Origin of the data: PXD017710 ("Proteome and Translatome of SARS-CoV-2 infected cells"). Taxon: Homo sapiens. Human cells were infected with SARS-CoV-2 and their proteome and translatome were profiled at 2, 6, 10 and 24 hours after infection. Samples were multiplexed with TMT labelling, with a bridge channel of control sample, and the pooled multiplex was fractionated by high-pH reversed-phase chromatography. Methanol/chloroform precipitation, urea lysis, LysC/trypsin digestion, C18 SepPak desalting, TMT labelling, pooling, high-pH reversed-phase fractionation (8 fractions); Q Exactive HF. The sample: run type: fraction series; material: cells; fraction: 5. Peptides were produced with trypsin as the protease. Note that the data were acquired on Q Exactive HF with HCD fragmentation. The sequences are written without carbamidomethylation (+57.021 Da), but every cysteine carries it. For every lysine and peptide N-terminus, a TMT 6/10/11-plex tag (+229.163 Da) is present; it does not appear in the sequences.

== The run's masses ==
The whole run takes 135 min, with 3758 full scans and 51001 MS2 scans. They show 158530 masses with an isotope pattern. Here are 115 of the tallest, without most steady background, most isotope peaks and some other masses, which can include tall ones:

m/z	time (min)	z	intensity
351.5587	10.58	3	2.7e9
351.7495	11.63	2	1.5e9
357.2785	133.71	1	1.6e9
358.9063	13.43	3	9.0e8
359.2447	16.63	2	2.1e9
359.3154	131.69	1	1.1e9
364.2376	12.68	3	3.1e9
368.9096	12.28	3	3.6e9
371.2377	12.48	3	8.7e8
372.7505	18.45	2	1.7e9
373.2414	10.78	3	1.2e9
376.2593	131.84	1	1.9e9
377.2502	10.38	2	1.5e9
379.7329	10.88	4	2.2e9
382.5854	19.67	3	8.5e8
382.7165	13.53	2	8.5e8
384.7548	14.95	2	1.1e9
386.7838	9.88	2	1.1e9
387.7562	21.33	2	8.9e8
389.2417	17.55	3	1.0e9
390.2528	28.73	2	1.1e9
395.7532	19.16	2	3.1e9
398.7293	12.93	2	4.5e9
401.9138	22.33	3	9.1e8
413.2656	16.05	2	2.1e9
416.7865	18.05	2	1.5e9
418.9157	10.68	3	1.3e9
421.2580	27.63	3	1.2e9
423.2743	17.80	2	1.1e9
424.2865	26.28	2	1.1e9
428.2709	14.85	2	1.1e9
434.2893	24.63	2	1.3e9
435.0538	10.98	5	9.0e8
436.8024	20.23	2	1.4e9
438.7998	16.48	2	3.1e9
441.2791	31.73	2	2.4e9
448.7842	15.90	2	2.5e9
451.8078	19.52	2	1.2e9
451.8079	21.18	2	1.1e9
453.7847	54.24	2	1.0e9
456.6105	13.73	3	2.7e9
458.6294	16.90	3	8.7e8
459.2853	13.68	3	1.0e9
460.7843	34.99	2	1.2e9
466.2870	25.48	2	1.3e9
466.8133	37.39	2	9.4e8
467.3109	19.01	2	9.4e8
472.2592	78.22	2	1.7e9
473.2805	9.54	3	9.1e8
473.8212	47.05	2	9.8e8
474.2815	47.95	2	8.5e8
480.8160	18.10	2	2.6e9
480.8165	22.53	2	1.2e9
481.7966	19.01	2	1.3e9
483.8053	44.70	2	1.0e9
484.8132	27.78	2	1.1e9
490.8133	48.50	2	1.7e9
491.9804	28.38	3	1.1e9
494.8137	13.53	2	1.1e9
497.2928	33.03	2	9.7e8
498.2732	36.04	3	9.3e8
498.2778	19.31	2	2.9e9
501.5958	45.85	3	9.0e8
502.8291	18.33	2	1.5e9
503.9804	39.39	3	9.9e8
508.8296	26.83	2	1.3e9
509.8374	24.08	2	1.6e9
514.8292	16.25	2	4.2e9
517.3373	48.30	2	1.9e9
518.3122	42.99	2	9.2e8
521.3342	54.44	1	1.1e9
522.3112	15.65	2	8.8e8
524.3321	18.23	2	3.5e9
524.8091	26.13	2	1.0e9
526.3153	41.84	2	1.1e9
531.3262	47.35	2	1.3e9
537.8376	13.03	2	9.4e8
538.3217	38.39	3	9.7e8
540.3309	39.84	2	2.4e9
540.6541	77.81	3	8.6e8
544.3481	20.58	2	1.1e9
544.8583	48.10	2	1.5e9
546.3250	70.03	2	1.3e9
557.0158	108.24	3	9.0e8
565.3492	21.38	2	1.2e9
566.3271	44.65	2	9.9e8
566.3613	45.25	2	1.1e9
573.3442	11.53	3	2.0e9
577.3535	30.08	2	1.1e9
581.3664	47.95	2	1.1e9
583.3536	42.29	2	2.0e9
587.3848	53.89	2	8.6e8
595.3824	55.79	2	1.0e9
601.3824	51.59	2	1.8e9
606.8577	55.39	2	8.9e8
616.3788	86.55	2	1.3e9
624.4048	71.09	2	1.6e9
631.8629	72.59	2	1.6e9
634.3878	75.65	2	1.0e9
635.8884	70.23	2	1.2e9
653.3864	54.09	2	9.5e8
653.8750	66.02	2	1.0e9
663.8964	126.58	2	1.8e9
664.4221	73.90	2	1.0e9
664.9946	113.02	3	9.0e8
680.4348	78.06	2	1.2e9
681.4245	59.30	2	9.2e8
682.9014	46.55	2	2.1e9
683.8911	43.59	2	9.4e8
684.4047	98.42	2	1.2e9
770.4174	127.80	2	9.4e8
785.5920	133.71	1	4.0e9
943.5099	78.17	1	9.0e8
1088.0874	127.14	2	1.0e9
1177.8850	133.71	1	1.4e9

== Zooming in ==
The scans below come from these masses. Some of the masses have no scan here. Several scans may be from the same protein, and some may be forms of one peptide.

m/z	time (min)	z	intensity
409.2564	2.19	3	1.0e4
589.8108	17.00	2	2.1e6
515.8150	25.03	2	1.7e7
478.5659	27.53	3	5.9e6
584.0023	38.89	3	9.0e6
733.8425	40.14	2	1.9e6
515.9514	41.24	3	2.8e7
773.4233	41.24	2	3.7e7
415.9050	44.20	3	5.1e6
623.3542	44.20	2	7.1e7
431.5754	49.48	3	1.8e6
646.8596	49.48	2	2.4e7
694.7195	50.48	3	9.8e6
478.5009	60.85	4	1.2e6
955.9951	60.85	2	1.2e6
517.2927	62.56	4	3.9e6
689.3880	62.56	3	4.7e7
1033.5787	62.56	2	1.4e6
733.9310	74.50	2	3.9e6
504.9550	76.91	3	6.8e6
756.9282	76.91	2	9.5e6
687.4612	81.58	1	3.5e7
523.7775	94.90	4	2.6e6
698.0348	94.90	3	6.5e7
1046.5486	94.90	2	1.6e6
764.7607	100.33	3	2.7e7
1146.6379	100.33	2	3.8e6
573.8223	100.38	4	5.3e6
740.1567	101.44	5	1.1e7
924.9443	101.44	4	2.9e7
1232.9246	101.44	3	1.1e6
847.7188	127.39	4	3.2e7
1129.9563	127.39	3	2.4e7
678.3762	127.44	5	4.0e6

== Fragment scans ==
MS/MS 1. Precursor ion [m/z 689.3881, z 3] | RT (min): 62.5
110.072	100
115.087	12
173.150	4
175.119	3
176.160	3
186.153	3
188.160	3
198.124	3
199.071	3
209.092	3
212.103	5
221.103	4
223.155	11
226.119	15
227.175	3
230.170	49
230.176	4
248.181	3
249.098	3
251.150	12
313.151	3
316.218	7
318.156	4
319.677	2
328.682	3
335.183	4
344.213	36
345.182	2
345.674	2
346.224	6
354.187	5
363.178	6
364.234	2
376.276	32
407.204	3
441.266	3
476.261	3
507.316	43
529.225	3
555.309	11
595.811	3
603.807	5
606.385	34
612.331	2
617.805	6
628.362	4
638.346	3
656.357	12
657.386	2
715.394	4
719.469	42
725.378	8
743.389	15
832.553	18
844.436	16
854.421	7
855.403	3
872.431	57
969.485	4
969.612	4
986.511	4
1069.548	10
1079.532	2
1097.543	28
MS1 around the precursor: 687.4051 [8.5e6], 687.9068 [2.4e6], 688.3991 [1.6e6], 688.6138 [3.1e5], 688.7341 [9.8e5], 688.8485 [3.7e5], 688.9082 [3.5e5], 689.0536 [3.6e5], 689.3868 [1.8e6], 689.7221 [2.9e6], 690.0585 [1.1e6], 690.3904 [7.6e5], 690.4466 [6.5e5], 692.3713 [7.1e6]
Peak identities:
110.07  Imm-H
198.12  internal-PQ-CO
212.10  internal-PN
223.16  internal-HL-CO
226.12  internal-PQ
227.18  internal-LL
230.17  cleaved tag
251.15  internal-HL
313.15  internal-PNT
316.22  a1
344.21  b1
363.18  internal-PQH
364.23  internal-HLL
376.28  y1
441.27  b2
476.26  internal-PQHL
507.32  y2
529.23  internal-PNTSE
555.31  b3
606.39  y3
617.81  b9²⁺
628.36  a4
638.35  b4-H2O
656.36  b4
715.39  a5
719.47  y4
725.38  b5-H2O
743.39  b5
832.55  y5
844.44  a6
854.42  b6-H2O
855.40  b6-NH3
872.43  b6
969.49  b7
969.61  y6
1069.55  a8
1079.53  b8-H2O
1097.54  b8
Leading candidate: NPNTSEPQHLLVMK
ID confidence: 0.99

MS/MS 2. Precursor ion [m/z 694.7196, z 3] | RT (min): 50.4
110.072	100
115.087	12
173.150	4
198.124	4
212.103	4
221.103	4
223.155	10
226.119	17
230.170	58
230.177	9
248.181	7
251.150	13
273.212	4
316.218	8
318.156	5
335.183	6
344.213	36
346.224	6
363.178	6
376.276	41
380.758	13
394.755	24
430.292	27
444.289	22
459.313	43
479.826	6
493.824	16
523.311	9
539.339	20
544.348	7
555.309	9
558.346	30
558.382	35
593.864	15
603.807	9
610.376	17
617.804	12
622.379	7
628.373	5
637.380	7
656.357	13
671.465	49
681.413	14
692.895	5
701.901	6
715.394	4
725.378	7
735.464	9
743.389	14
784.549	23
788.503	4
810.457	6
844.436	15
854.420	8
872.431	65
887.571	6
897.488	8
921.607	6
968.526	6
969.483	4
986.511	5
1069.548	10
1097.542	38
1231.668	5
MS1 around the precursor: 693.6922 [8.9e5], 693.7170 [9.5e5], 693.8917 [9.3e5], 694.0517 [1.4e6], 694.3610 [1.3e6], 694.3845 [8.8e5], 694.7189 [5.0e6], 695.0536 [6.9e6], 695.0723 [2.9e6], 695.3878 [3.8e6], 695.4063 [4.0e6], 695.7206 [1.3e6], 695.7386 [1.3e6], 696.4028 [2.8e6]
Compared with scan 1, this peptide measures about 15.99 Da heavier. Recurring here: that scan's b3, b4, b5, b6, b7, b8, b9²⁺ and y1. Shifted by that mass: that scan's y2 to 523.31, y3 to 622.38, y4 to 735.46.
Peak identities:
110.07  Imm-H
230.17  cleaved tag
316.22  a1
344.21  b1
363.18  internal-PQH
376.28  y1
459.31  y2-CH4SO
523.31  y2
555.31  b3
558.38  y3-CH4SO
617.80  b9²⁺
622.38  y3
656.36  b4
671.47  y4-CH4SO
715.39  a5
725.38  b5-H2O
735.46  y4
743.39  b5
784.55  y5-CH4SO
844.44  a6
854.42  b6-H2O
872.43  b6
921.61  y6-CH4SO
969.48  b7
1069.55  a8
1097.54  b8
Leading candidate: NPNTSEPQHLLVM[Oxidation]K
ID confidence: 0.99

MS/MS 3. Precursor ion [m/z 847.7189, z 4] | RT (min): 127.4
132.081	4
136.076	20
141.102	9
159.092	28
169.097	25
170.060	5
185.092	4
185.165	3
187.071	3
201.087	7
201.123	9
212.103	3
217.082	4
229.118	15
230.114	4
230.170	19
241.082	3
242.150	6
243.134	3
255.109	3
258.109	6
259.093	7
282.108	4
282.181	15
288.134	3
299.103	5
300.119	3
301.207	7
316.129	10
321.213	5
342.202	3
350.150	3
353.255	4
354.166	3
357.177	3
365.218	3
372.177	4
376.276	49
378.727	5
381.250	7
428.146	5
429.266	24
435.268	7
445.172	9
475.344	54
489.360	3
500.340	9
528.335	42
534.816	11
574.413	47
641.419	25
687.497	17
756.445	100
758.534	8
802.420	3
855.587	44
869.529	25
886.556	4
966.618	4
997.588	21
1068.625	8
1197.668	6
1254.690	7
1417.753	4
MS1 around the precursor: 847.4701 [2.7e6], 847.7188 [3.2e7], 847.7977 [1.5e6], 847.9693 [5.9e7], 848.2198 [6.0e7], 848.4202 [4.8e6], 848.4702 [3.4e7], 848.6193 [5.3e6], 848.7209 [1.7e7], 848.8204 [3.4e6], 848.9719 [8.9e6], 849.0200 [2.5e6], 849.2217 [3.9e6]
Peak identities:
136.08  Imm-Y
141.10  internal-PA-CO
159.09  Imm-W
169.10  internal-PA
187.07  internal-EG
201.09  internal-AE
201.12  internal-ID-CO
212.10  internal-TQ-H2O
217.08  internal-DT
229.12  internal-ID
230.11  internal-TQ
230.17  cleaved tag
241.08  internal-EE-H2O
242.15  internal-LQ
243.13  internal-EL
258.11  internal-AEG
259.09  internal-EE
282.18  internal-PAI
288.13  internal-WE-CO
301.21  b1
316.13  internal-WE
342.20  internal-IDL
350.15  internal-YW
354.17  internal-EEL-H2O
357.18  internal-DLQ
372.18  internal-EEL
376.28  y1
381.25  internal-PAIV
429.27  b2
445.17  internal-WEE
475.34  y2
500.34  a3
528.34  b3
574.41  y3
641.42  b4
687.50  y4
756.45  b5
758.53  y5
855.59  y6
869.53  b6
966.62  y7-NH3
997.59  b7
1068.63  b8
1197.67  b9
1254.69  b10
1417.75  b11
Leading candidate: AQVIDLQAEGYWEELLDTTQPAIVVK
ID confidence: 0.99

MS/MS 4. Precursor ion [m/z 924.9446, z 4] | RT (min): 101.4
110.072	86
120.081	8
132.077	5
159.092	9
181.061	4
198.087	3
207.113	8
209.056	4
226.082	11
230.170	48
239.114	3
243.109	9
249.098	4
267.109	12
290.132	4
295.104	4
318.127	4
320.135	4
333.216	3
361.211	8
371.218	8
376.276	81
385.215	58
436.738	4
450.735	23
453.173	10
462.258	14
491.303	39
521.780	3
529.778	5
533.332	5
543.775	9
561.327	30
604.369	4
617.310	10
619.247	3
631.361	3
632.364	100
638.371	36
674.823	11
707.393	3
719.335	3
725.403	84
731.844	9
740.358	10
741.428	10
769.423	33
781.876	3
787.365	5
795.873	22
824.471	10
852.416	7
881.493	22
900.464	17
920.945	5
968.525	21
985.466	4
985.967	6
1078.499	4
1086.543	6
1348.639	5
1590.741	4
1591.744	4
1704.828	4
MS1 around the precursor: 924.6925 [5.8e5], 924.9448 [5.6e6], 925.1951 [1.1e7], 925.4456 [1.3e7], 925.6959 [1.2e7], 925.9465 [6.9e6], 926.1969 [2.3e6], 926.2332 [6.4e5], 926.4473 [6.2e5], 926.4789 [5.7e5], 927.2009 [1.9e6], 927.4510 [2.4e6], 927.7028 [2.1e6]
Peak identities:
110.07  Imm-H
120.08  Imm-F
159.09  Imm-W
230.17  cleaved tag
239.11  internal-HE-CO
243.11  internal-NQ
249.10  internal-HE-H2O
267.11  internal-HE
290.13  internal-MW-CO
318.13  internal-MW
333.22  a1
361.21  b1
376.28  y1
385.22  b5²⁺
450.74  b6²⁺
453.17  internal-HEAD
462.26  b2
491.30  y2
533.33  a3
543.78  b7²⁺
561.33  b3
604.37  a4
617.31  b8²⁺
632.36  b4
638.37  y3
674.82  b9²⁺
707.39  y4-H2O
719.34  b16³⁺
725.40  y4
731.84  b10²⁺
741.43  a5
769.42  b5
787.37  b11-NH3²⁺
795.87  b11²⁺
824.47  y5
852.42  b12²⁺
881.49  y6
900.46  b6
920.95  b13²⁺
968.53  y7
985.47  b14²⁺
985.97  b14²⁺ isotope
1078.50  b16²⁺
1086.54  b7
1348.64  b9
1590.74  b11
1591.74  b11 isotope
Leading candidate: MTVAHMWFDNQIHEADTTENQSGVSFDK
ID confidence: 0.99

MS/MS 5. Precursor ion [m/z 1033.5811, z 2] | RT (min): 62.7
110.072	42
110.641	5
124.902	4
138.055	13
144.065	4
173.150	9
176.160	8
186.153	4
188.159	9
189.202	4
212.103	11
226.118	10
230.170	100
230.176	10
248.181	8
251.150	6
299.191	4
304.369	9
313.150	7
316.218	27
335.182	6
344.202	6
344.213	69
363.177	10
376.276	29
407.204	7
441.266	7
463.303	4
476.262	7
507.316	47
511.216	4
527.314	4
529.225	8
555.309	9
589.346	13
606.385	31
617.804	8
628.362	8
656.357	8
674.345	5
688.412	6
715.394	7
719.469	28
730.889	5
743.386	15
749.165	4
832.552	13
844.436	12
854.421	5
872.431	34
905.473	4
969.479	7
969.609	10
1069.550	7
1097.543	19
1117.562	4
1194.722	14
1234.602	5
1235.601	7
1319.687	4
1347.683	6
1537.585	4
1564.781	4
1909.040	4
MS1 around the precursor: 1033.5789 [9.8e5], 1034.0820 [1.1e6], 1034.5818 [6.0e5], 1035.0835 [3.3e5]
Same neutral mass as scan 1, at another charge and at about the same time. Recurring here: scan 1's b8, b9²⁺, y1, y2, y3, y4, y5 and y6.
Peak identities:
110.07  Imm-H
212.10  internal-PN
226.12  internal-PQ
230.17  cleaved tag
251.15  internal-HL
313.15  internal-PNT
316.22  a1
344.20  internal-LVM
344.21  b1
363.18  internal-PQH
376.28  y1
441.27  b2
463.30  internal-HLLV
476.26  internal-PQHL
507.32  y2
527.31  a3
529.23  internal-PNTSE
555.31  b3
589.35  y8-NH3²⁺
606.39  y3
617.80  b9²⁺
628.36  a4
656.36  b4
674.35  b10²⁺
688.41  internal-PQHLLV
715.39  a5
719.47  y4
730.89  b11²⁺
743.39  b5
832.55  y5
844.44  a6
854.42  b6-H2O
872.43  b6
969.48  b7
969.61  y6
1069.55  a8
1097.54  b8
1194.72  y8
1234.60  b9
1235.60  b9 isotope
1319.69  a10
1347.68  b10
Leading candidate: NPNTSEPQHLLVMK
ID confidence: 0.99

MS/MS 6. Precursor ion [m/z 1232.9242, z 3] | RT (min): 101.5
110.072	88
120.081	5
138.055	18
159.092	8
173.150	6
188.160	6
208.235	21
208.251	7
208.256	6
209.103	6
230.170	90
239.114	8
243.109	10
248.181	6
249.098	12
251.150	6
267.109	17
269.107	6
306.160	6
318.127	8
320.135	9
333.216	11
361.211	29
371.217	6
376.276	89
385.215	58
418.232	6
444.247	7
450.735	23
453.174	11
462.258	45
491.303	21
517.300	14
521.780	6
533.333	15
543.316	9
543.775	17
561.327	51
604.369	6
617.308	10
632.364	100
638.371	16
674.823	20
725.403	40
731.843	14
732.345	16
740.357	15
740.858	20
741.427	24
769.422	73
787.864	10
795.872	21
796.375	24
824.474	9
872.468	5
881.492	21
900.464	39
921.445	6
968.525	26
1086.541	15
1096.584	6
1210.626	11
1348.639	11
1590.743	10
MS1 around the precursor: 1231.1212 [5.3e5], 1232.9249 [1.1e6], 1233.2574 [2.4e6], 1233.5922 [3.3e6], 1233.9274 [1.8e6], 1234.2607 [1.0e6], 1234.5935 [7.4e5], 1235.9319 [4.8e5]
The same neutral mass as scan 4, in a different charge state and at about the same time. Recurring here: that scan's b11²⁺, y1, y2, y3, y4, y5, y6 and y7.
Peak identities:
110.07  Imm-H
120.08  Imm-F
159.09  Imm-W
209.10  internal-AH
230.17  cleaved tag
239.11  internal-HE-CO
243.11  internal-NQ
249.10  internal-HE-H2O
251.15  internal-IH
267.11  internal-HE
269.11  internal-HM
318.13  internal-MW
333.22  a1
361.21  b1
376.28  y1
385.22  b5²⁺
444.25  b2-H2O
450.74  b6²⁺
453.17  internal-HEAD
462.26  b2
491.30  y2
533.33  a3
543.32  b3-H2O
543.78  b7²⁺
561.33  b3
604.37  a4
617.31  b8²⁺
632.36  b4
638.37  y3
674.82  b9²⁺
725.40  y4
731.84  b10²⁺
732.35  b10²⁺ isotope
741.43  a5
769.42  b5
795.87  b11²⁺
796.38  b11²⁺ isotope
824.47  y5
872.47  a6
881.49  y6
900.46  b6
968.53  y7
1086.54  b7
1096.58  y8
1210.63  y9
1348.64  b9
1590.74  b11
Leading candidate: MTVAHMWFDNQIHEADTTENQSGVSFDK
ID confidence: 0.99

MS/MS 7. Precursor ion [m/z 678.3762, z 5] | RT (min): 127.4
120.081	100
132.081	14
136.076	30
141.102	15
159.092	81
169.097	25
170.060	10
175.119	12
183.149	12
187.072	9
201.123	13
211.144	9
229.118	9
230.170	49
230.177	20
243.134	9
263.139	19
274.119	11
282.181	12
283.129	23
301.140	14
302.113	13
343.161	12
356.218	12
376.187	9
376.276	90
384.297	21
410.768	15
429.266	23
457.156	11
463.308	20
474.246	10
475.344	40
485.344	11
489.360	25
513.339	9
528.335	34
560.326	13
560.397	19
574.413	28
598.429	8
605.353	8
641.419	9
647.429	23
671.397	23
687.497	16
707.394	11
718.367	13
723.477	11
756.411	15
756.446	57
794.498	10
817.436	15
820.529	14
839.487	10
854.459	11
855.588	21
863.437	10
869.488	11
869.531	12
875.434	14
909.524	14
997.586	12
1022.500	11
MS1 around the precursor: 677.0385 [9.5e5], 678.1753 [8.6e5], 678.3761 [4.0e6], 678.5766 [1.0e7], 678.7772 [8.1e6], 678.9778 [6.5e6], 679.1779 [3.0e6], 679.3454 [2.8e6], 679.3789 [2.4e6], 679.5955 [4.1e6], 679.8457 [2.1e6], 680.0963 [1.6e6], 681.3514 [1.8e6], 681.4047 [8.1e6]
The same neutral mass as scan 3, at another charge and at about the same time. The peaks in common include scan 3's b5, b6, b7, y1, y2, y3, y4 and y6.
Peak identities:
136.08  Imm-Y
159.09  Imm-W
230.17  cleaved tag
282.18  internal-PAI
356.22  internal-ELL
376.28  y1
429.27  b2
475.34  y2
528.34  b3
574.41  y3
641.42  b4
687.50  y4
756.45  b5
855.59  y6
869.53  b6
997.59  b7
Leading candidate: AQVIDLQAEGYWEELLDTTQPAIVVK
ID confidence: 0.90

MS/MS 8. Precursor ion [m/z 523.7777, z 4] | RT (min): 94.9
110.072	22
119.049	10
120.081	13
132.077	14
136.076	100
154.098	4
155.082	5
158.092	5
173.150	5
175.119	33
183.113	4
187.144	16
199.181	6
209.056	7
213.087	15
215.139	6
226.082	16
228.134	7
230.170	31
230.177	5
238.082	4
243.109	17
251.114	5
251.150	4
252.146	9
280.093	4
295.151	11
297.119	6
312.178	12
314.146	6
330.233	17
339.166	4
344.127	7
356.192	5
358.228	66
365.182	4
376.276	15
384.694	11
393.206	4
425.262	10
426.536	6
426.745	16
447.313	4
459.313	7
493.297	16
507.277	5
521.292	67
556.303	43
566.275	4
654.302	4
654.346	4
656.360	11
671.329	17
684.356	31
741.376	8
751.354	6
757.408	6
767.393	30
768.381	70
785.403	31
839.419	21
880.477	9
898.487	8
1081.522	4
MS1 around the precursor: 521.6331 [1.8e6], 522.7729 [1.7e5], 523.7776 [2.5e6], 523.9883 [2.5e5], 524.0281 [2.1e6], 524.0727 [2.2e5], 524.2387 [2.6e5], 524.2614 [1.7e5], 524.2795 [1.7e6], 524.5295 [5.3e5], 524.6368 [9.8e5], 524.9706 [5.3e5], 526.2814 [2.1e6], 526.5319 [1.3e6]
Peak identities:
110.07  Imm-H
136.08  Imm-Y
158.09  y1-NH3
175.12  y1
187.14  internal-TL-CO
213.09  internal-PD
215.14  internal-TL
228.13  internal-LN
230.17  cleaved tag
243.11  internal-NQ
251.15  internal-LH
295.15  y2-NH3
312.18  y2
314.15  internal-NQA
330.23  a1
344.13  internal-PDM
356.19  internal-LNQ
358.23  b1
384.69  y6²⁺
425.26  y3
493.30  a2
521.29  b2
556.30  y4
654.30  y5-NH3
654.35  y11²⁺
656.36  a3
671.33  y5
684.36  b3
751.35  y6-NH3
757.41  a4
767.39  b4-H2O
768.38  y6
785.40  b4
839.42  y7
880.48  b5-H2O
898.49  b5
1081.52  y9
Leading candidate: QYYTLLNQAPDMLHR
ID confidence: 0.99

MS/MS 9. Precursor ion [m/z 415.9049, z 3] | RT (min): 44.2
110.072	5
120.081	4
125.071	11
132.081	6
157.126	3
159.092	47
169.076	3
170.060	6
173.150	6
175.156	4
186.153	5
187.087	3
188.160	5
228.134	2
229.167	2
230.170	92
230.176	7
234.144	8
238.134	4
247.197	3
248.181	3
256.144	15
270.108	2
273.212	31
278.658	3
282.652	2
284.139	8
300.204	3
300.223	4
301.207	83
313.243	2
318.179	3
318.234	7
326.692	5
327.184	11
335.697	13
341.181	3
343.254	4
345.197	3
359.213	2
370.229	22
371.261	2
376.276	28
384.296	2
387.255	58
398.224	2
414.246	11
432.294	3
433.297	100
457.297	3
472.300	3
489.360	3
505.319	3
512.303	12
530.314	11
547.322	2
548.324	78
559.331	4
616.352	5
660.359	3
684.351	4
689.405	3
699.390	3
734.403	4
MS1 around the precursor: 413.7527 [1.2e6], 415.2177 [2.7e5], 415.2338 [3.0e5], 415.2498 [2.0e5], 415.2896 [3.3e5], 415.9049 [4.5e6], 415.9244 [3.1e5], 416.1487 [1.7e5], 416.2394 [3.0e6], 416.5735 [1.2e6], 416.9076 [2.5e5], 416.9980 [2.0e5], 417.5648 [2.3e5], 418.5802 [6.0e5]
Peak identities:
159.09  Imm-W
230.17  cleaved tag
256.14  internal-PW-CO
273.21  a1
284.14  internal-PW
301.21  b1
376.28  y1
387.26  a2
398.22  b2-NH3
433.30  y2
512.30  b3
530.31  y3-H2O
548.32  y3
734.40  y4
Leading candidate: ANPWDGK
ID confidence: 0.95

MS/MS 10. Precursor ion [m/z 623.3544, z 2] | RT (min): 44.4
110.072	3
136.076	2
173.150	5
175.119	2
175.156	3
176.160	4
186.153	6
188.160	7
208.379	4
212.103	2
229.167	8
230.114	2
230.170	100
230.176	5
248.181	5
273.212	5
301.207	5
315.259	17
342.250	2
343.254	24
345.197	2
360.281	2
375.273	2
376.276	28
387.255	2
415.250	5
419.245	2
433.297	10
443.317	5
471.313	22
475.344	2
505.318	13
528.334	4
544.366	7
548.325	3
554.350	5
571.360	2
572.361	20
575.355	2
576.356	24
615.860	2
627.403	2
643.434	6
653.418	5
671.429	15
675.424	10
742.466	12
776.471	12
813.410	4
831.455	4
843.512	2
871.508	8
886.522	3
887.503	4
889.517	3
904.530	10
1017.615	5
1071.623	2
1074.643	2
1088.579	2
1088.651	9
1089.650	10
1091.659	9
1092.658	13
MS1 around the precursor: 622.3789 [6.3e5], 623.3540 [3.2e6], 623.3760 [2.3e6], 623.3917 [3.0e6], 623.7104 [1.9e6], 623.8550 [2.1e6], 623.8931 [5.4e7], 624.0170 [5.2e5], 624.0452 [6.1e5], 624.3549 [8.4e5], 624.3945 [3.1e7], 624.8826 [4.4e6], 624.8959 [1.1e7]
The same neutral mass as scan 9, in a different charge state and at about the same time. Recurring here: that scan's b1, y1, y2 and y3.
Peak identities:
230.17  cleaved tag
273.21  a1
301.21  b1
376.28  y1
387.26  a2
415.25  b2
433.30  y2
548.33  y3
813.41  b5
831.46  y5
Leading candidate: ANPWDGK
ID confidence: 0.90
Probable second peptide in the scan: LQTVAEK, charge 2, m/z 623.89; its peaks: b2 471.31, y2 505.32, b3 572.36, y3 576.36, b4 671.43, y4 675.42, b5 742.47, y5 776.47, b6 871.51, y6 904.53

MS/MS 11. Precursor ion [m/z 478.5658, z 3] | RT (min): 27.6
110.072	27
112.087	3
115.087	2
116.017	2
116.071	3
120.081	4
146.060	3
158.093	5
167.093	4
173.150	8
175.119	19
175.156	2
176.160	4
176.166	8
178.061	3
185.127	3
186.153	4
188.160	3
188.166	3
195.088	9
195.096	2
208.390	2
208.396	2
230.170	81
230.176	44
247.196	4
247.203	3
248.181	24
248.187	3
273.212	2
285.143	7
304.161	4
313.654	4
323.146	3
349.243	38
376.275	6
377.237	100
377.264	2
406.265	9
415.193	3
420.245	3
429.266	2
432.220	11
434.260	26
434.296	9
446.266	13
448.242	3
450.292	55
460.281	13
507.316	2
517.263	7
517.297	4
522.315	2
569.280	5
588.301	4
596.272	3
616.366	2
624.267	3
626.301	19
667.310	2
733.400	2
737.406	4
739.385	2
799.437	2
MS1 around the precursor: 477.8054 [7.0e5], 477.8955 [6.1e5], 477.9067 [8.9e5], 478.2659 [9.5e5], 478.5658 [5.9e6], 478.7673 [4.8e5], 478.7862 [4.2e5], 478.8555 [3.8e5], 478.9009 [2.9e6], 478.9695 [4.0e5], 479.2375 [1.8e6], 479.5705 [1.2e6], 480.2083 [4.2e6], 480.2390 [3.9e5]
Peak identities: no assignments
Leading candidate: unassigned

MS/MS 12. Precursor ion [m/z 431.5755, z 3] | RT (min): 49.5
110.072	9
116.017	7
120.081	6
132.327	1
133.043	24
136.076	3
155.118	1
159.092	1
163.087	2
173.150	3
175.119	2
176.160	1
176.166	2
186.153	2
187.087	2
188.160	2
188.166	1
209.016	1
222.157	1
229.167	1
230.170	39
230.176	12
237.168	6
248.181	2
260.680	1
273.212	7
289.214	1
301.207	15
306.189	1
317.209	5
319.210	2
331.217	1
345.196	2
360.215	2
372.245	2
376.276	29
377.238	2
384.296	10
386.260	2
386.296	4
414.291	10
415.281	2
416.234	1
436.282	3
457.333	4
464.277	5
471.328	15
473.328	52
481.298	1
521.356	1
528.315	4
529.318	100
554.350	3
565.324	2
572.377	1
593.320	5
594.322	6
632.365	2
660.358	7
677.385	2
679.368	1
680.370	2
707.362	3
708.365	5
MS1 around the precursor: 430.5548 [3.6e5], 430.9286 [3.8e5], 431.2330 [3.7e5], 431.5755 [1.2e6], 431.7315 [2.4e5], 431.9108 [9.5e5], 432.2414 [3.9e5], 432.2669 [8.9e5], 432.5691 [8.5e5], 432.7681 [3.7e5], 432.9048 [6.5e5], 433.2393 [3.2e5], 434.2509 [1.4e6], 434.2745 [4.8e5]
Peak identities:
133.04  Imm-C(cam)
230.17  cleaved tag
237.17  y2²⁺
273.21  a1
301.21  b1
376.28  y1
386.30  a2
414.29  b2
473.33  y2
529.32  b3
632.37  a4
660.36  b4
Leading candidate: AIDMCPK
ID confidence: 0.99

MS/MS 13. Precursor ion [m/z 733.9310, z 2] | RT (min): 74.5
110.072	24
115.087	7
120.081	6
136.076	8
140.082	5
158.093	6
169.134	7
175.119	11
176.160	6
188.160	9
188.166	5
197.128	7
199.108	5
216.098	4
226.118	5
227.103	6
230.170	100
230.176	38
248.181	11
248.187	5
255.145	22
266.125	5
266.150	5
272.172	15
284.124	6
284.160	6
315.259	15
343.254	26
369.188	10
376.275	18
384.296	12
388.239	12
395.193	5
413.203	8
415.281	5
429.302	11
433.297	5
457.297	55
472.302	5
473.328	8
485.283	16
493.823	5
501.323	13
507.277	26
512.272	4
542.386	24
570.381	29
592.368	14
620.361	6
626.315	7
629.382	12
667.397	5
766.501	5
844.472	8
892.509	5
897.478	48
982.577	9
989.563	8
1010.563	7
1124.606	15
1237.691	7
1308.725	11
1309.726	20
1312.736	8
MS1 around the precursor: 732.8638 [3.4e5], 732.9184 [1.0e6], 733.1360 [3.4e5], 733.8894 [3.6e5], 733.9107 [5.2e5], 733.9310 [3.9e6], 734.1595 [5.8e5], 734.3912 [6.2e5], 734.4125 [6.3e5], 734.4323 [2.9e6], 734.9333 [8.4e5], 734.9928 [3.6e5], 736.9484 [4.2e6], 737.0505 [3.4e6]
Peak identities:
158.09  y1-NH3
175.12  y1
230.17  cleaved tag
255.15  y2-NH3
266.15  internal-PVS-H2O
272.17  y2
284.16  internal-PVS
315.26  a1
343.25  b1
369.19  y3-NH3
413.20  internal-PVSQ[Deamidated]
429.30  a2
457.30  b2
485.28  y4
512.27  internal-PVSQ[Deamidated]V
542.39  a3
570.38  b3
626.32  internal-PVSQ[Deamidated]VN
766.50  b5
897.48  y8
982.58  b7
1010.56  y9
1124.61  y10
Leading candidate: LNIPVSQ[Deamidated]VNPR
ID confidence: 0.98

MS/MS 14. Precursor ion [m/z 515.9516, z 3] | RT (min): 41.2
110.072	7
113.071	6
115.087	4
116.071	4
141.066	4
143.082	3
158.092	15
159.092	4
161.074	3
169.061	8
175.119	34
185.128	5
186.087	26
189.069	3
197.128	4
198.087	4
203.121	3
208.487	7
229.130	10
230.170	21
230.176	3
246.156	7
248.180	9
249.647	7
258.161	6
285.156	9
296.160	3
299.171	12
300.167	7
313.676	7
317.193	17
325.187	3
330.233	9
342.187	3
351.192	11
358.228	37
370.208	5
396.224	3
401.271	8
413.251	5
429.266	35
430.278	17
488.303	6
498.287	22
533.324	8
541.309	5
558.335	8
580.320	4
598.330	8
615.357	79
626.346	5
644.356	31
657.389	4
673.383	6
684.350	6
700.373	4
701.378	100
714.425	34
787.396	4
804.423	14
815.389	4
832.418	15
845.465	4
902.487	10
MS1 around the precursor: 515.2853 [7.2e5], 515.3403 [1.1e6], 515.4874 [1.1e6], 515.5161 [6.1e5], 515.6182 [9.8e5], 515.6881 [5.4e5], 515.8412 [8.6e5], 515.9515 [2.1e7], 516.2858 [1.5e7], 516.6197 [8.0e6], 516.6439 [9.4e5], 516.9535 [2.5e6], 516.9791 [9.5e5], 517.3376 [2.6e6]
Peak identities:
115.09  internal-AA-CO
143.08  internal-AA
158.09  y1-NH3
161.07  internal-GM-CO
175.12  y1
185.13  internal-LA
186.09  internal-QG
189.07  internal-GM
229.13  y2-NH3
230.17  cleaved tag
246.16  y2
285.16  internal-VGQ
299.17  internal-GQL
300.17  y3-NH3
317.19  y3
330.23  a1
358.23  b1
370.21  internal-GQLA
401.27  a2
413.25  y4-NH3
429.27  b2
430.28  y4
488.30  a3
498.29  b3-H2O
541.31  y5-NH3
558.34  y5
598.33  y6-NH3
615.36  y6
626.35  b4-H2O
644.36  b4
673.38  a5
684.35  b5-NH3
701.38  b5
714.43  y7
804.42  a6
815.39  b6-NH3
832.42  b6
845.47  y8
902.49  y9
Leading candidate: QASQGMVGQLAAR
ID confidence: 0.99

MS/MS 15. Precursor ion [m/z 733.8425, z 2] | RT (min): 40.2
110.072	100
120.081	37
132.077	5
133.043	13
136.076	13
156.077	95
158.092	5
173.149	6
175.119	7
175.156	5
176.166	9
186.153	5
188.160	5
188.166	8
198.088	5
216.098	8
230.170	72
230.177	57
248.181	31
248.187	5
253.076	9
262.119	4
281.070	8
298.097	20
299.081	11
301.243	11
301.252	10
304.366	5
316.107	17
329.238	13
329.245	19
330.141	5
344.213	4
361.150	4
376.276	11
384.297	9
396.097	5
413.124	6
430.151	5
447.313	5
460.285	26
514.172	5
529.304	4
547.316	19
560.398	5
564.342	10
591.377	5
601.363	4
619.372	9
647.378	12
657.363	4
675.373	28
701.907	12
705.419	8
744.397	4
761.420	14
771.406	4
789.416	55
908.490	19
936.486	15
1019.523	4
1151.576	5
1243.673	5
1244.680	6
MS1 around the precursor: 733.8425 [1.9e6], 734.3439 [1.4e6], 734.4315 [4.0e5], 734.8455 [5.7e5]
Peak identities:
110.07  Imm-H
120.08  Imm-F
133.04  Imm-C(cam)
156.08  y1
198.09  internal-SQ-H2O
216.10  internal-SQ
230.17  cleaved tag
262.12  internal-NF
298.10  y2-H2O
301.24  a1
316.11  y2
329.24  b1
330.14  internal-SQN
413.12  y3-NH3
430.15  y3
460.29  b2
514.17  y4-NH3
529.30  b3-H2O
547.32  b3
647.38  a4
657.36  b4-H2O
675.37  b4
761.42  a5
771.41  b5-H2O
789.42  b5
908.49  a6
936.49  b6
1019.52  b7-H2O
1151.58  b8
Leading candidate: VMSQNFTNCH
ID confidence: 0.99

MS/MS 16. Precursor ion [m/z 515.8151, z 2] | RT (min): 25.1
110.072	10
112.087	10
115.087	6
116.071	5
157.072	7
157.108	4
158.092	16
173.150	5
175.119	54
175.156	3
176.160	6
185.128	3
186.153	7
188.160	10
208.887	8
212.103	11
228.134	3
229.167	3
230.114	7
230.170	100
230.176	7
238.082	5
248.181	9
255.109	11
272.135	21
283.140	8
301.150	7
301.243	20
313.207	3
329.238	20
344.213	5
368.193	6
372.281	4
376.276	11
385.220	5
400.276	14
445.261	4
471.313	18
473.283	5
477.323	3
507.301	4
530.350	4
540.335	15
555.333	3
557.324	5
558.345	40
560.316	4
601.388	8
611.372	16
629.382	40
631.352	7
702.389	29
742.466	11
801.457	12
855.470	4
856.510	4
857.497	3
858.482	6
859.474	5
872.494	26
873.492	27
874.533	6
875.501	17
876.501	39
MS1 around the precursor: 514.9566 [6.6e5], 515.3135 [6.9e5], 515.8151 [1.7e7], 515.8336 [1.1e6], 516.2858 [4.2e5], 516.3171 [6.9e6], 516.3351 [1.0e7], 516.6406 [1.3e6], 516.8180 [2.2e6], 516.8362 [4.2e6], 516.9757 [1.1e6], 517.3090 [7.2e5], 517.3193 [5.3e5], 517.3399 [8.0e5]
Peak identities:
112.09  Imm-R-NH3
157.11  y1-H2O
158.09  y1-NH3
175.12  y1
185.13  internal-AL
212.10  internal-AAS-H2O
228.13  internal-LN
230.11  internal-AAS
230.17  cleaved tag
272.14  y2-NH3
301.15  internal-AASA
301.24  a1
329.24  b1
372.28  a2
385.22  y3-NH3
400.28  b2
471.31  b3
473.28  y4
507.30  precursor-NH3²⁺
530.35  a4
540.34  b4-H2O
558.35  b4
560.32  y5
601.39  a5
611.37  b5-H2O
629.38  b5
631.35  y6
702.39  y7
742.47  b6
856.51  b7
Leading candidate: VAASALNR
ID confidence: 0.99

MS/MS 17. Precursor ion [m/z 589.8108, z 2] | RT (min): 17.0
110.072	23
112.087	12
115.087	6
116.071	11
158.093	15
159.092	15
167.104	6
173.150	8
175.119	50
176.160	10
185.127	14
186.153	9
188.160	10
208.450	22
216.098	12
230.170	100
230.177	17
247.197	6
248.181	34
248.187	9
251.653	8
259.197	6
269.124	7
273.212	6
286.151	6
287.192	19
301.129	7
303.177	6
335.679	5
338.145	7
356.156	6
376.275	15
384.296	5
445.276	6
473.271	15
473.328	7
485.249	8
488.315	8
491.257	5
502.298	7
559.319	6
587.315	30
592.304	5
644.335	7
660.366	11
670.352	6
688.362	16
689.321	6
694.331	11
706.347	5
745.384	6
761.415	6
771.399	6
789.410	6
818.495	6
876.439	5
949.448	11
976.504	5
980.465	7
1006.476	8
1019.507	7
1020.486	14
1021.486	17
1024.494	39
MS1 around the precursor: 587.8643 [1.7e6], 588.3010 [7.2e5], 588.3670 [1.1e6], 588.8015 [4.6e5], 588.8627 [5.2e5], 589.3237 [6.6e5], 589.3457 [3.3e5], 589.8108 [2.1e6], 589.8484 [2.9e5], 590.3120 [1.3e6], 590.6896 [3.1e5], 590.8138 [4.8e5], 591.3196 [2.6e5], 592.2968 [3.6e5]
Peak identities:
112.09  Imm-R-NH3
158.09  y1-NH3
159.09  Imm-W
175.12  y1
230.17  cleaved tag
259.20  a1
286.15  y2-NH3
287.19  b1
303.18  y2
445.28  a2
473.27  b2
491.26  y4
559.32  a3
587.32  b3
592.30  y5
660.37  a4
670.35  b4-H2O
688.36  b4
689.32  y6-NH3
706.35  y6
761.42  a5
771.40  b5-H2O
789.41  b5
876.44  b6
Leading candidate: GWNTTSQR
ID confidence: 0.99

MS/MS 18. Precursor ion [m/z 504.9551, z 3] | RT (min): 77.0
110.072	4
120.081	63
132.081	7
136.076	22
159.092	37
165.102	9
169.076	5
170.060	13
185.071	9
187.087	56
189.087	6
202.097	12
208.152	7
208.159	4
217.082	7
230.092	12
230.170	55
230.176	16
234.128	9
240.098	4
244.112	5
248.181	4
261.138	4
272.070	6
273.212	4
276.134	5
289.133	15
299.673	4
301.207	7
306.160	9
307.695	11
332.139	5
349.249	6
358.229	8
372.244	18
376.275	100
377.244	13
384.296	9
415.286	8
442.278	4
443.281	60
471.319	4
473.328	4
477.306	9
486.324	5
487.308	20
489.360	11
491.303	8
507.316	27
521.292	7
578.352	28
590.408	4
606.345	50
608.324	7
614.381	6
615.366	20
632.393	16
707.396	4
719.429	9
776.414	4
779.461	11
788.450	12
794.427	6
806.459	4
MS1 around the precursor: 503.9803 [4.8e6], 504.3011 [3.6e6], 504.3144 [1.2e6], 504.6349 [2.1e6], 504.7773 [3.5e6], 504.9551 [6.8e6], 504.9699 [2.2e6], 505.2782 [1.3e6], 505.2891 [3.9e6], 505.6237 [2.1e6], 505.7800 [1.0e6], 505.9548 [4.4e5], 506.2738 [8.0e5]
Peak identities:
136.08  Imm-Y
230.17  cleaved tag
273.21  a1
301.21  b1
372.24  b2
376.28  y1
415.29  a3
443.28  b3
507.32  y2
578.35  y3
606.35  b4
707.40  y4
719.43  b5
776.41  y5-H2O
788.45  b6-H2O
794.43  y5
806.46  b6
Leading candidate: AAAYLSEAMK
ID confidence: 0.99

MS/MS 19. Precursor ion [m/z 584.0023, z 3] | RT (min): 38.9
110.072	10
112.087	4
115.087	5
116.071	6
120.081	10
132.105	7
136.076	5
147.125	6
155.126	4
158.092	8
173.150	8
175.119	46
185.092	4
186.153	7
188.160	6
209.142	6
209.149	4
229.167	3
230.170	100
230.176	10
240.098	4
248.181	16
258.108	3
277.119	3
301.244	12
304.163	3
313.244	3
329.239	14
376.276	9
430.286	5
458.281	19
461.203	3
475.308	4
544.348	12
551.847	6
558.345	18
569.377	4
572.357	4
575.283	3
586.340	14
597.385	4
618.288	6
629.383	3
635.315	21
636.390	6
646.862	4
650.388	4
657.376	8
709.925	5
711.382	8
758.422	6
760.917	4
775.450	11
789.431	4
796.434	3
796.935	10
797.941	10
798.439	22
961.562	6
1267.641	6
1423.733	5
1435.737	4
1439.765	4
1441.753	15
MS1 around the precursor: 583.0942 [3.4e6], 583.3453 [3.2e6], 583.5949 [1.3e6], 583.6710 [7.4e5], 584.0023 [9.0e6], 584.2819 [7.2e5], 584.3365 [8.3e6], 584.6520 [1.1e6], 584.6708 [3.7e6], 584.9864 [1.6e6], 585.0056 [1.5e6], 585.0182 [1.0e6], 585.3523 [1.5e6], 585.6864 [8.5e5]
Peak identities:
112.09  Imm-R-NH3
120.08  Imm-F
158.09  y1-NH3
175.12  y1
230.17  cleaved tag
301.24  a1
304.16  y2
329.24  b1
430.29  a2
458.28  b2
461.20  internal-PSFE
558.35  b6²⁺
586.34  b3
618.29  y5-NH3
629.38  a4
635.32  y5
646.86  y9²⁺
650.39  b8²⁺
657.38  b4
711.38  y10²⁺
758.42  b5
Leading candidate: VEQATKPSFER
ID confidence: 0.99

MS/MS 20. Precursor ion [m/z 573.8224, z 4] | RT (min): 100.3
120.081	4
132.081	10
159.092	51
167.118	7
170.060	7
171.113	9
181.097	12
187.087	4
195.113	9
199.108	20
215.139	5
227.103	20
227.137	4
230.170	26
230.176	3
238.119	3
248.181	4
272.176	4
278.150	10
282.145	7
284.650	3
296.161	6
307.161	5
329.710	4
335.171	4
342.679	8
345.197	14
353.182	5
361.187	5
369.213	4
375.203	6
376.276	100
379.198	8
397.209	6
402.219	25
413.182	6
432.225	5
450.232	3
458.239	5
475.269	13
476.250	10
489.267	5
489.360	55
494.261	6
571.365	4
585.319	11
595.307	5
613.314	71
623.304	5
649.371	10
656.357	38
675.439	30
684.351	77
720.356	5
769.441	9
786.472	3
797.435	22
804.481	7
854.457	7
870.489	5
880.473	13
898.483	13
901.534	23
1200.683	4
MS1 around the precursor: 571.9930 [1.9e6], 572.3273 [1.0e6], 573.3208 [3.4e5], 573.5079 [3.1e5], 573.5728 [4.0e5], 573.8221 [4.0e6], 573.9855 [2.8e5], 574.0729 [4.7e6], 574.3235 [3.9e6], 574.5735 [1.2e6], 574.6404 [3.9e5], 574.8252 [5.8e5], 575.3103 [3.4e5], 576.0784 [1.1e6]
Peak identities:
159.09  Imm-W
167.12  internal-PP-CO
171.11  internal-TP-CO
181.10  internal-TP-H2O
195.11  internal-PP
199.11  internal-TP
215.14  internal-LT
227.10  internal-PE
230.17  cleaved tag
278.15  internal-TPP-H2O
296.16  internal-TPP
329.71  y3-NH3²⁺
345.20  b1
376.28  y1
397.21  internal-PPTT
402.22  b2
413.18  internal-PEW
489.36  y2
494.26  internal-PPPTT
585.32  a4
595.31  b4-H2O
613.31  b4
623.30  internal-PPTTPE
649.37  y9²⁺
656.36  a5
675.44  y3
684.35  b5
769.44  a6
786.47  y4-H2O
797.44  b6
804.48  y4
870.49  a7
880.47  b7-H2O
898.48  b7
901.53  y5
1200.68  y8
Leading candidate: DGPNALTPPPTTPEWIK
ID confidence: 0.99

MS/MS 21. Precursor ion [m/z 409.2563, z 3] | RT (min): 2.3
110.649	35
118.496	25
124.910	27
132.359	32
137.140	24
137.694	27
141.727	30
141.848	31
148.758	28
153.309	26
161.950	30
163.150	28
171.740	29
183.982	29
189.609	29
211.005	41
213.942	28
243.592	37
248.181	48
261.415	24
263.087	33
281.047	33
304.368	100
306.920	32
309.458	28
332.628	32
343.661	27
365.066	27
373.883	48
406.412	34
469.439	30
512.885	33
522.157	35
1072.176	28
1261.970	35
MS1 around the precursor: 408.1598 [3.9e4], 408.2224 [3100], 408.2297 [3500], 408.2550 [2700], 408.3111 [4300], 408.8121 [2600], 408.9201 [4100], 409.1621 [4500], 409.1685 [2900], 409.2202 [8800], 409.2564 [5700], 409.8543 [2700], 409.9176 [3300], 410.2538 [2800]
Peak identities: no assignments
Leading candidate: no peptide assigned

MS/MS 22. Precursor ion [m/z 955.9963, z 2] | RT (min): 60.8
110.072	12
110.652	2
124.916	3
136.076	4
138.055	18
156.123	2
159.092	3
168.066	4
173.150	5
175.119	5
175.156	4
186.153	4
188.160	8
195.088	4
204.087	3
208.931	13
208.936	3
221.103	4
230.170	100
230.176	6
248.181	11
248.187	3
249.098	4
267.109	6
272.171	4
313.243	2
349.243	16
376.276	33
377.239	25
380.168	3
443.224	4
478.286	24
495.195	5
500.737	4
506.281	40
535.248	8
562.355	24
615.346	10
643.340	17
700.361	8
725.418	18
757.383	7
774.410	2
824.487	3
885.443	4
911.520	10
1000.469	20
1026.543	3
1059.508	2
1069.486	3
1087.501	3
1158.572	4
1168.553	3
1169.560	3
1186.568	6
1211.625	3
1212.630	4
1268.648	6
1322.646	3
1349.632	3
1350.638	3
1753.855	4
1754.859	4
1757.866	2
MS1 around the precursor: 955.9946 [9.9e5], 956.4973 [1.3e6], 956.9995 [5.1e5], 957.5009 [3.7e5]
Peak identities:
110.07  Imm-H
136.08  Imm-Y
159.09  Imm-W
195.09  internal-HG
230.17  cleaved tag
249.10  internal-EH-H2O
267.11  internal-EH
349.24  a1
376.28  y1
377.24  b1
380.17  internal-HGGQ
443.22  b6²⁺
478.29  a2
500.74  b7²⁺
506.28  b2
535.25  b8-H2O²⁺
562.36  y2
615.35  a3
643.34  b3
700.36  b4
725.42  y3
757.38  b5
824.49  y4
885.44  b6
911.52  y5
1000.47  b7
1026.54  y6
1059.51  a8
1069.49  b8-H2O
1087.50  b8
1158.57  a9
1168.55  b9-H2O
1169.56  b9-H2O isotope
1186.57  b9
1211.63  y8
1212.63  y8 isotope
1268.65  y9
1349.63  b10
1350.64  b10 isotope
Leading candidate: FEHGGQDSVYWK
ID confidence: 0.99

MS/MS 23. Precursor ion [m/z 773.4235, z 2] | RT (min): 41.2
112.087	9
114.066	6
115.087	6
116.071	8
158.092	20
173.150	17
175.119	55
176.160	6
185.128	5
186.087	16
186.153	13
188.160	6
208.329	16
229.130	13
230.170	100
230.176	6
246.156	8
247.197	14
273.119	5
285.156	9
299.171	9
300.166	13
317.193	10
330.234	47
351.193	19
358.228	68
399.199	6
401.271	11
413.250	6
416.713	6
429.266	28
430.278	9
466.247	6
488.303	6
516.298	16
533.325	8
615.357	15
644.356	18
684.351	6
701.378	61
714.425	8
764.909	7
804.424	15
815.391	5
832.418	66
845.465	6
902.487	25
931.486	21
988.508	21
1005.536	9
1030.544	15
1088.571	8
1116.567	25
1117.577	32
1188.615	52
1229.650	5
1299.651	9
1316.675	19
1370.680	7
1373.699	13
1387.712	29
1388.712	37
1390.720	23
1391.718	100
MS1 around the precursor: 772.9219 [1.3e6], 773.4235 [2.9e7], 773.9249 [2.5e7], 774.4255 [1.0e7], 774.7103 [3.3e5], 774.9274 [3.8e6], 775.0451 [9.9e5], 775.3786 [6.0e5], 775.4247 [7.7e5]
Same neutral mass as scan 14, in a different charge state and at about the same time. Shared peaks include that scan's y1, y2, y3, y4, y6, y7, y8 and y9.
Peak identities:
112.09  Imm-R-NH3
158.09  y1-NH3
175.12  y1
185.13  internal-LA
186.09  internal-QG
229.13  y2-NH3
230.17  cleaved tag
246.16  y2
273.12  internal-SQG
285.16  internal-VGQ
299.17  internal-GQL
300.17  y3-NH3
317.19  y3
330.23  a1
358.23  b1
401.27  a2
413.25  y4-NH3
429.27  b2
430.28  y4
488.30  a3
516.30  b3
615.36  y6
644.36  b4
684.35  b5-NH3
701.38  b5
714.43  y7
764.91  precursor-NH3²⁺
804.42  a6
815.39  b6-NH3
832.42  b6
845.47  y8
902.49  y9
931.49  b7
988.51  b8
1030.54  y10
1088.57  a9
1116.57  b9
1117.58  y11
1188.62  y12
1229.65  b10
Leading candidate: QASQGMVGQLAAR
ID confidence: 0.99

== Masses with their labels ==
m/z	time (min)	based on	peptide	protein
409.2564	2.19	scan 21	not assigned	-
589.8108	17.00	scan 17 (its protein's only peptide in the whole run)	GWNTTSQR	NUP42 (rests on one peptide)
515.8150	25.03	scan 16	VAASALNR	TP53I3
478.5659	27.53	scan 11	not assigned	-
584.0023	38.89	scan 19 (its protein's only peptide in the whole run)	VEQATKPSFER	RBMXL1 (rests on one peptide)
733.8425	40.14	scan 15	VMSQNFTNCH	G3BP1
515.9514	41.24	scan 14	QASQGMVGQLAAR	RUVBL2
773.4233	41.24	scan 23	QASQGMVGQLAAR	RUVBL2
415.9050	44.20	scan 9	ANPWDGK	AKR7A2
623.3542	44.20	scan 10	ANPWDGK	AKR7A2
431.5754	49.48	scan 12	AIDMCPK	DNAJC7
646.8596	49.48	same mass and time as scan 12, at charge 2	AIDMCPK	DNAJC7
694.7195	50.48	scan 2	NPNTSEPQHLLVM[Oxidation]K	ATP1A1
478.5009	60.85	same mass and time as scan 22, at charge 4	FEHGGQDSVYWK	FBXO2
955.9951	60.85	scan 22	FEHGGQDSVYWK	FBXO2
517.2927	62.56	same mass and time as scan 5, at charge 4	NPNTSEPQHLLVMK	ATP1A1
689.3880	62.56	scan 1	NPNTSEPQHLLVMK	ATP1A1
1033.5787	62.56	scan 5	NPNTSEPQHLLVMK	ATP1A1
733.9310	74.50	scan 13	LNIPVSQ[Deamidated]VNPR	ATP1A1 (or a close relative)
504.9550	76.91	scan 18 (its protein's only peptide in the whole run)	AAAYLSEAMK	NRBF2 (rests on one peptide)
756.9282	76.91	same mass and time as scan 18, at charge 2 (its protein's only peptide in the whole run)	AAAYLSEAMK	NRBF2 (rests on one peptide)
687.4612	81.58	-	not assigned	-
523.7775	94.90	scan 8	QYYTLLNQAPDMLHR	G3BP1
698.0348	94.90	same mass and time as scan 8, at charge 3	QYYTLLNQAPDMLHR	G3BP1
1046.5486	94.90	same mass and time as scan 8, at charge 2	QYYTLLNQAPDMLHR	G3BP1
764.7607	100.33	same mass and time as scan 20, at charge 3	DGPNALTPPPTTPEWIK	ATP1A1
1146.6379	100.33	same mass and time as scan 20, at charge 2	DGPNALTPPPTTPEWIK	ATP1A1
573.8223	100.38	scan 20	DGPNALTPPPTTPEWIK	ATP1A1
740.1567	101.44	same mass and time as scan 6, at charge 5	MTVAHMWFDNQIHEADTTENQSGVSFDK	ATP1A1
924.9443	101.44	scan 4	MTVAHMWFDNQIHEADTTENQSGVSFDK	ATP1A1
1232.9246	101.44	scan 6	MTVAHMWFDNQIHEADTTENQSGVSFDK	ATP1A1
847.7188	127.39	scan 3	AQVIDLQAEGYWEELLDTTQPAIVVK	FBXO2
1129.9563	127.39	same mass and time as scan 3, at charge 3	AQVIDLQAEGYWEELLDTTQPAIVVK	FBXO2
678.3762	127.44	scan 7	AQVIDLQAEGYWEELLDTTQPAIVVK	FBXO2

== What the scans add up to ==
- Scans 1, 2, 4, 5, 6, 13 and 20: 4 peptides of Sodium/potassium-transporting ATPase subunit alpha-1 (ATP1A1, P05023). These scans cover residues 75-91, 386-413, 495-508 and 648-658 of its 1023 residues. 1 of the peptides could also come from a close relative.
- Scans 3, 7 and 22: 2 peptides of F-box only protein 2 (FBXO2, Q9UK22). These scans cover residues 179-204 and 269-280 of its 296 residues.
- Scans 8 and 15: 2 peptides of Ras GTPase-activating protein-binding protein 1 (G3BP1, Q13283). These scans cover residues 18-32 and 65-74 of its 466 residues.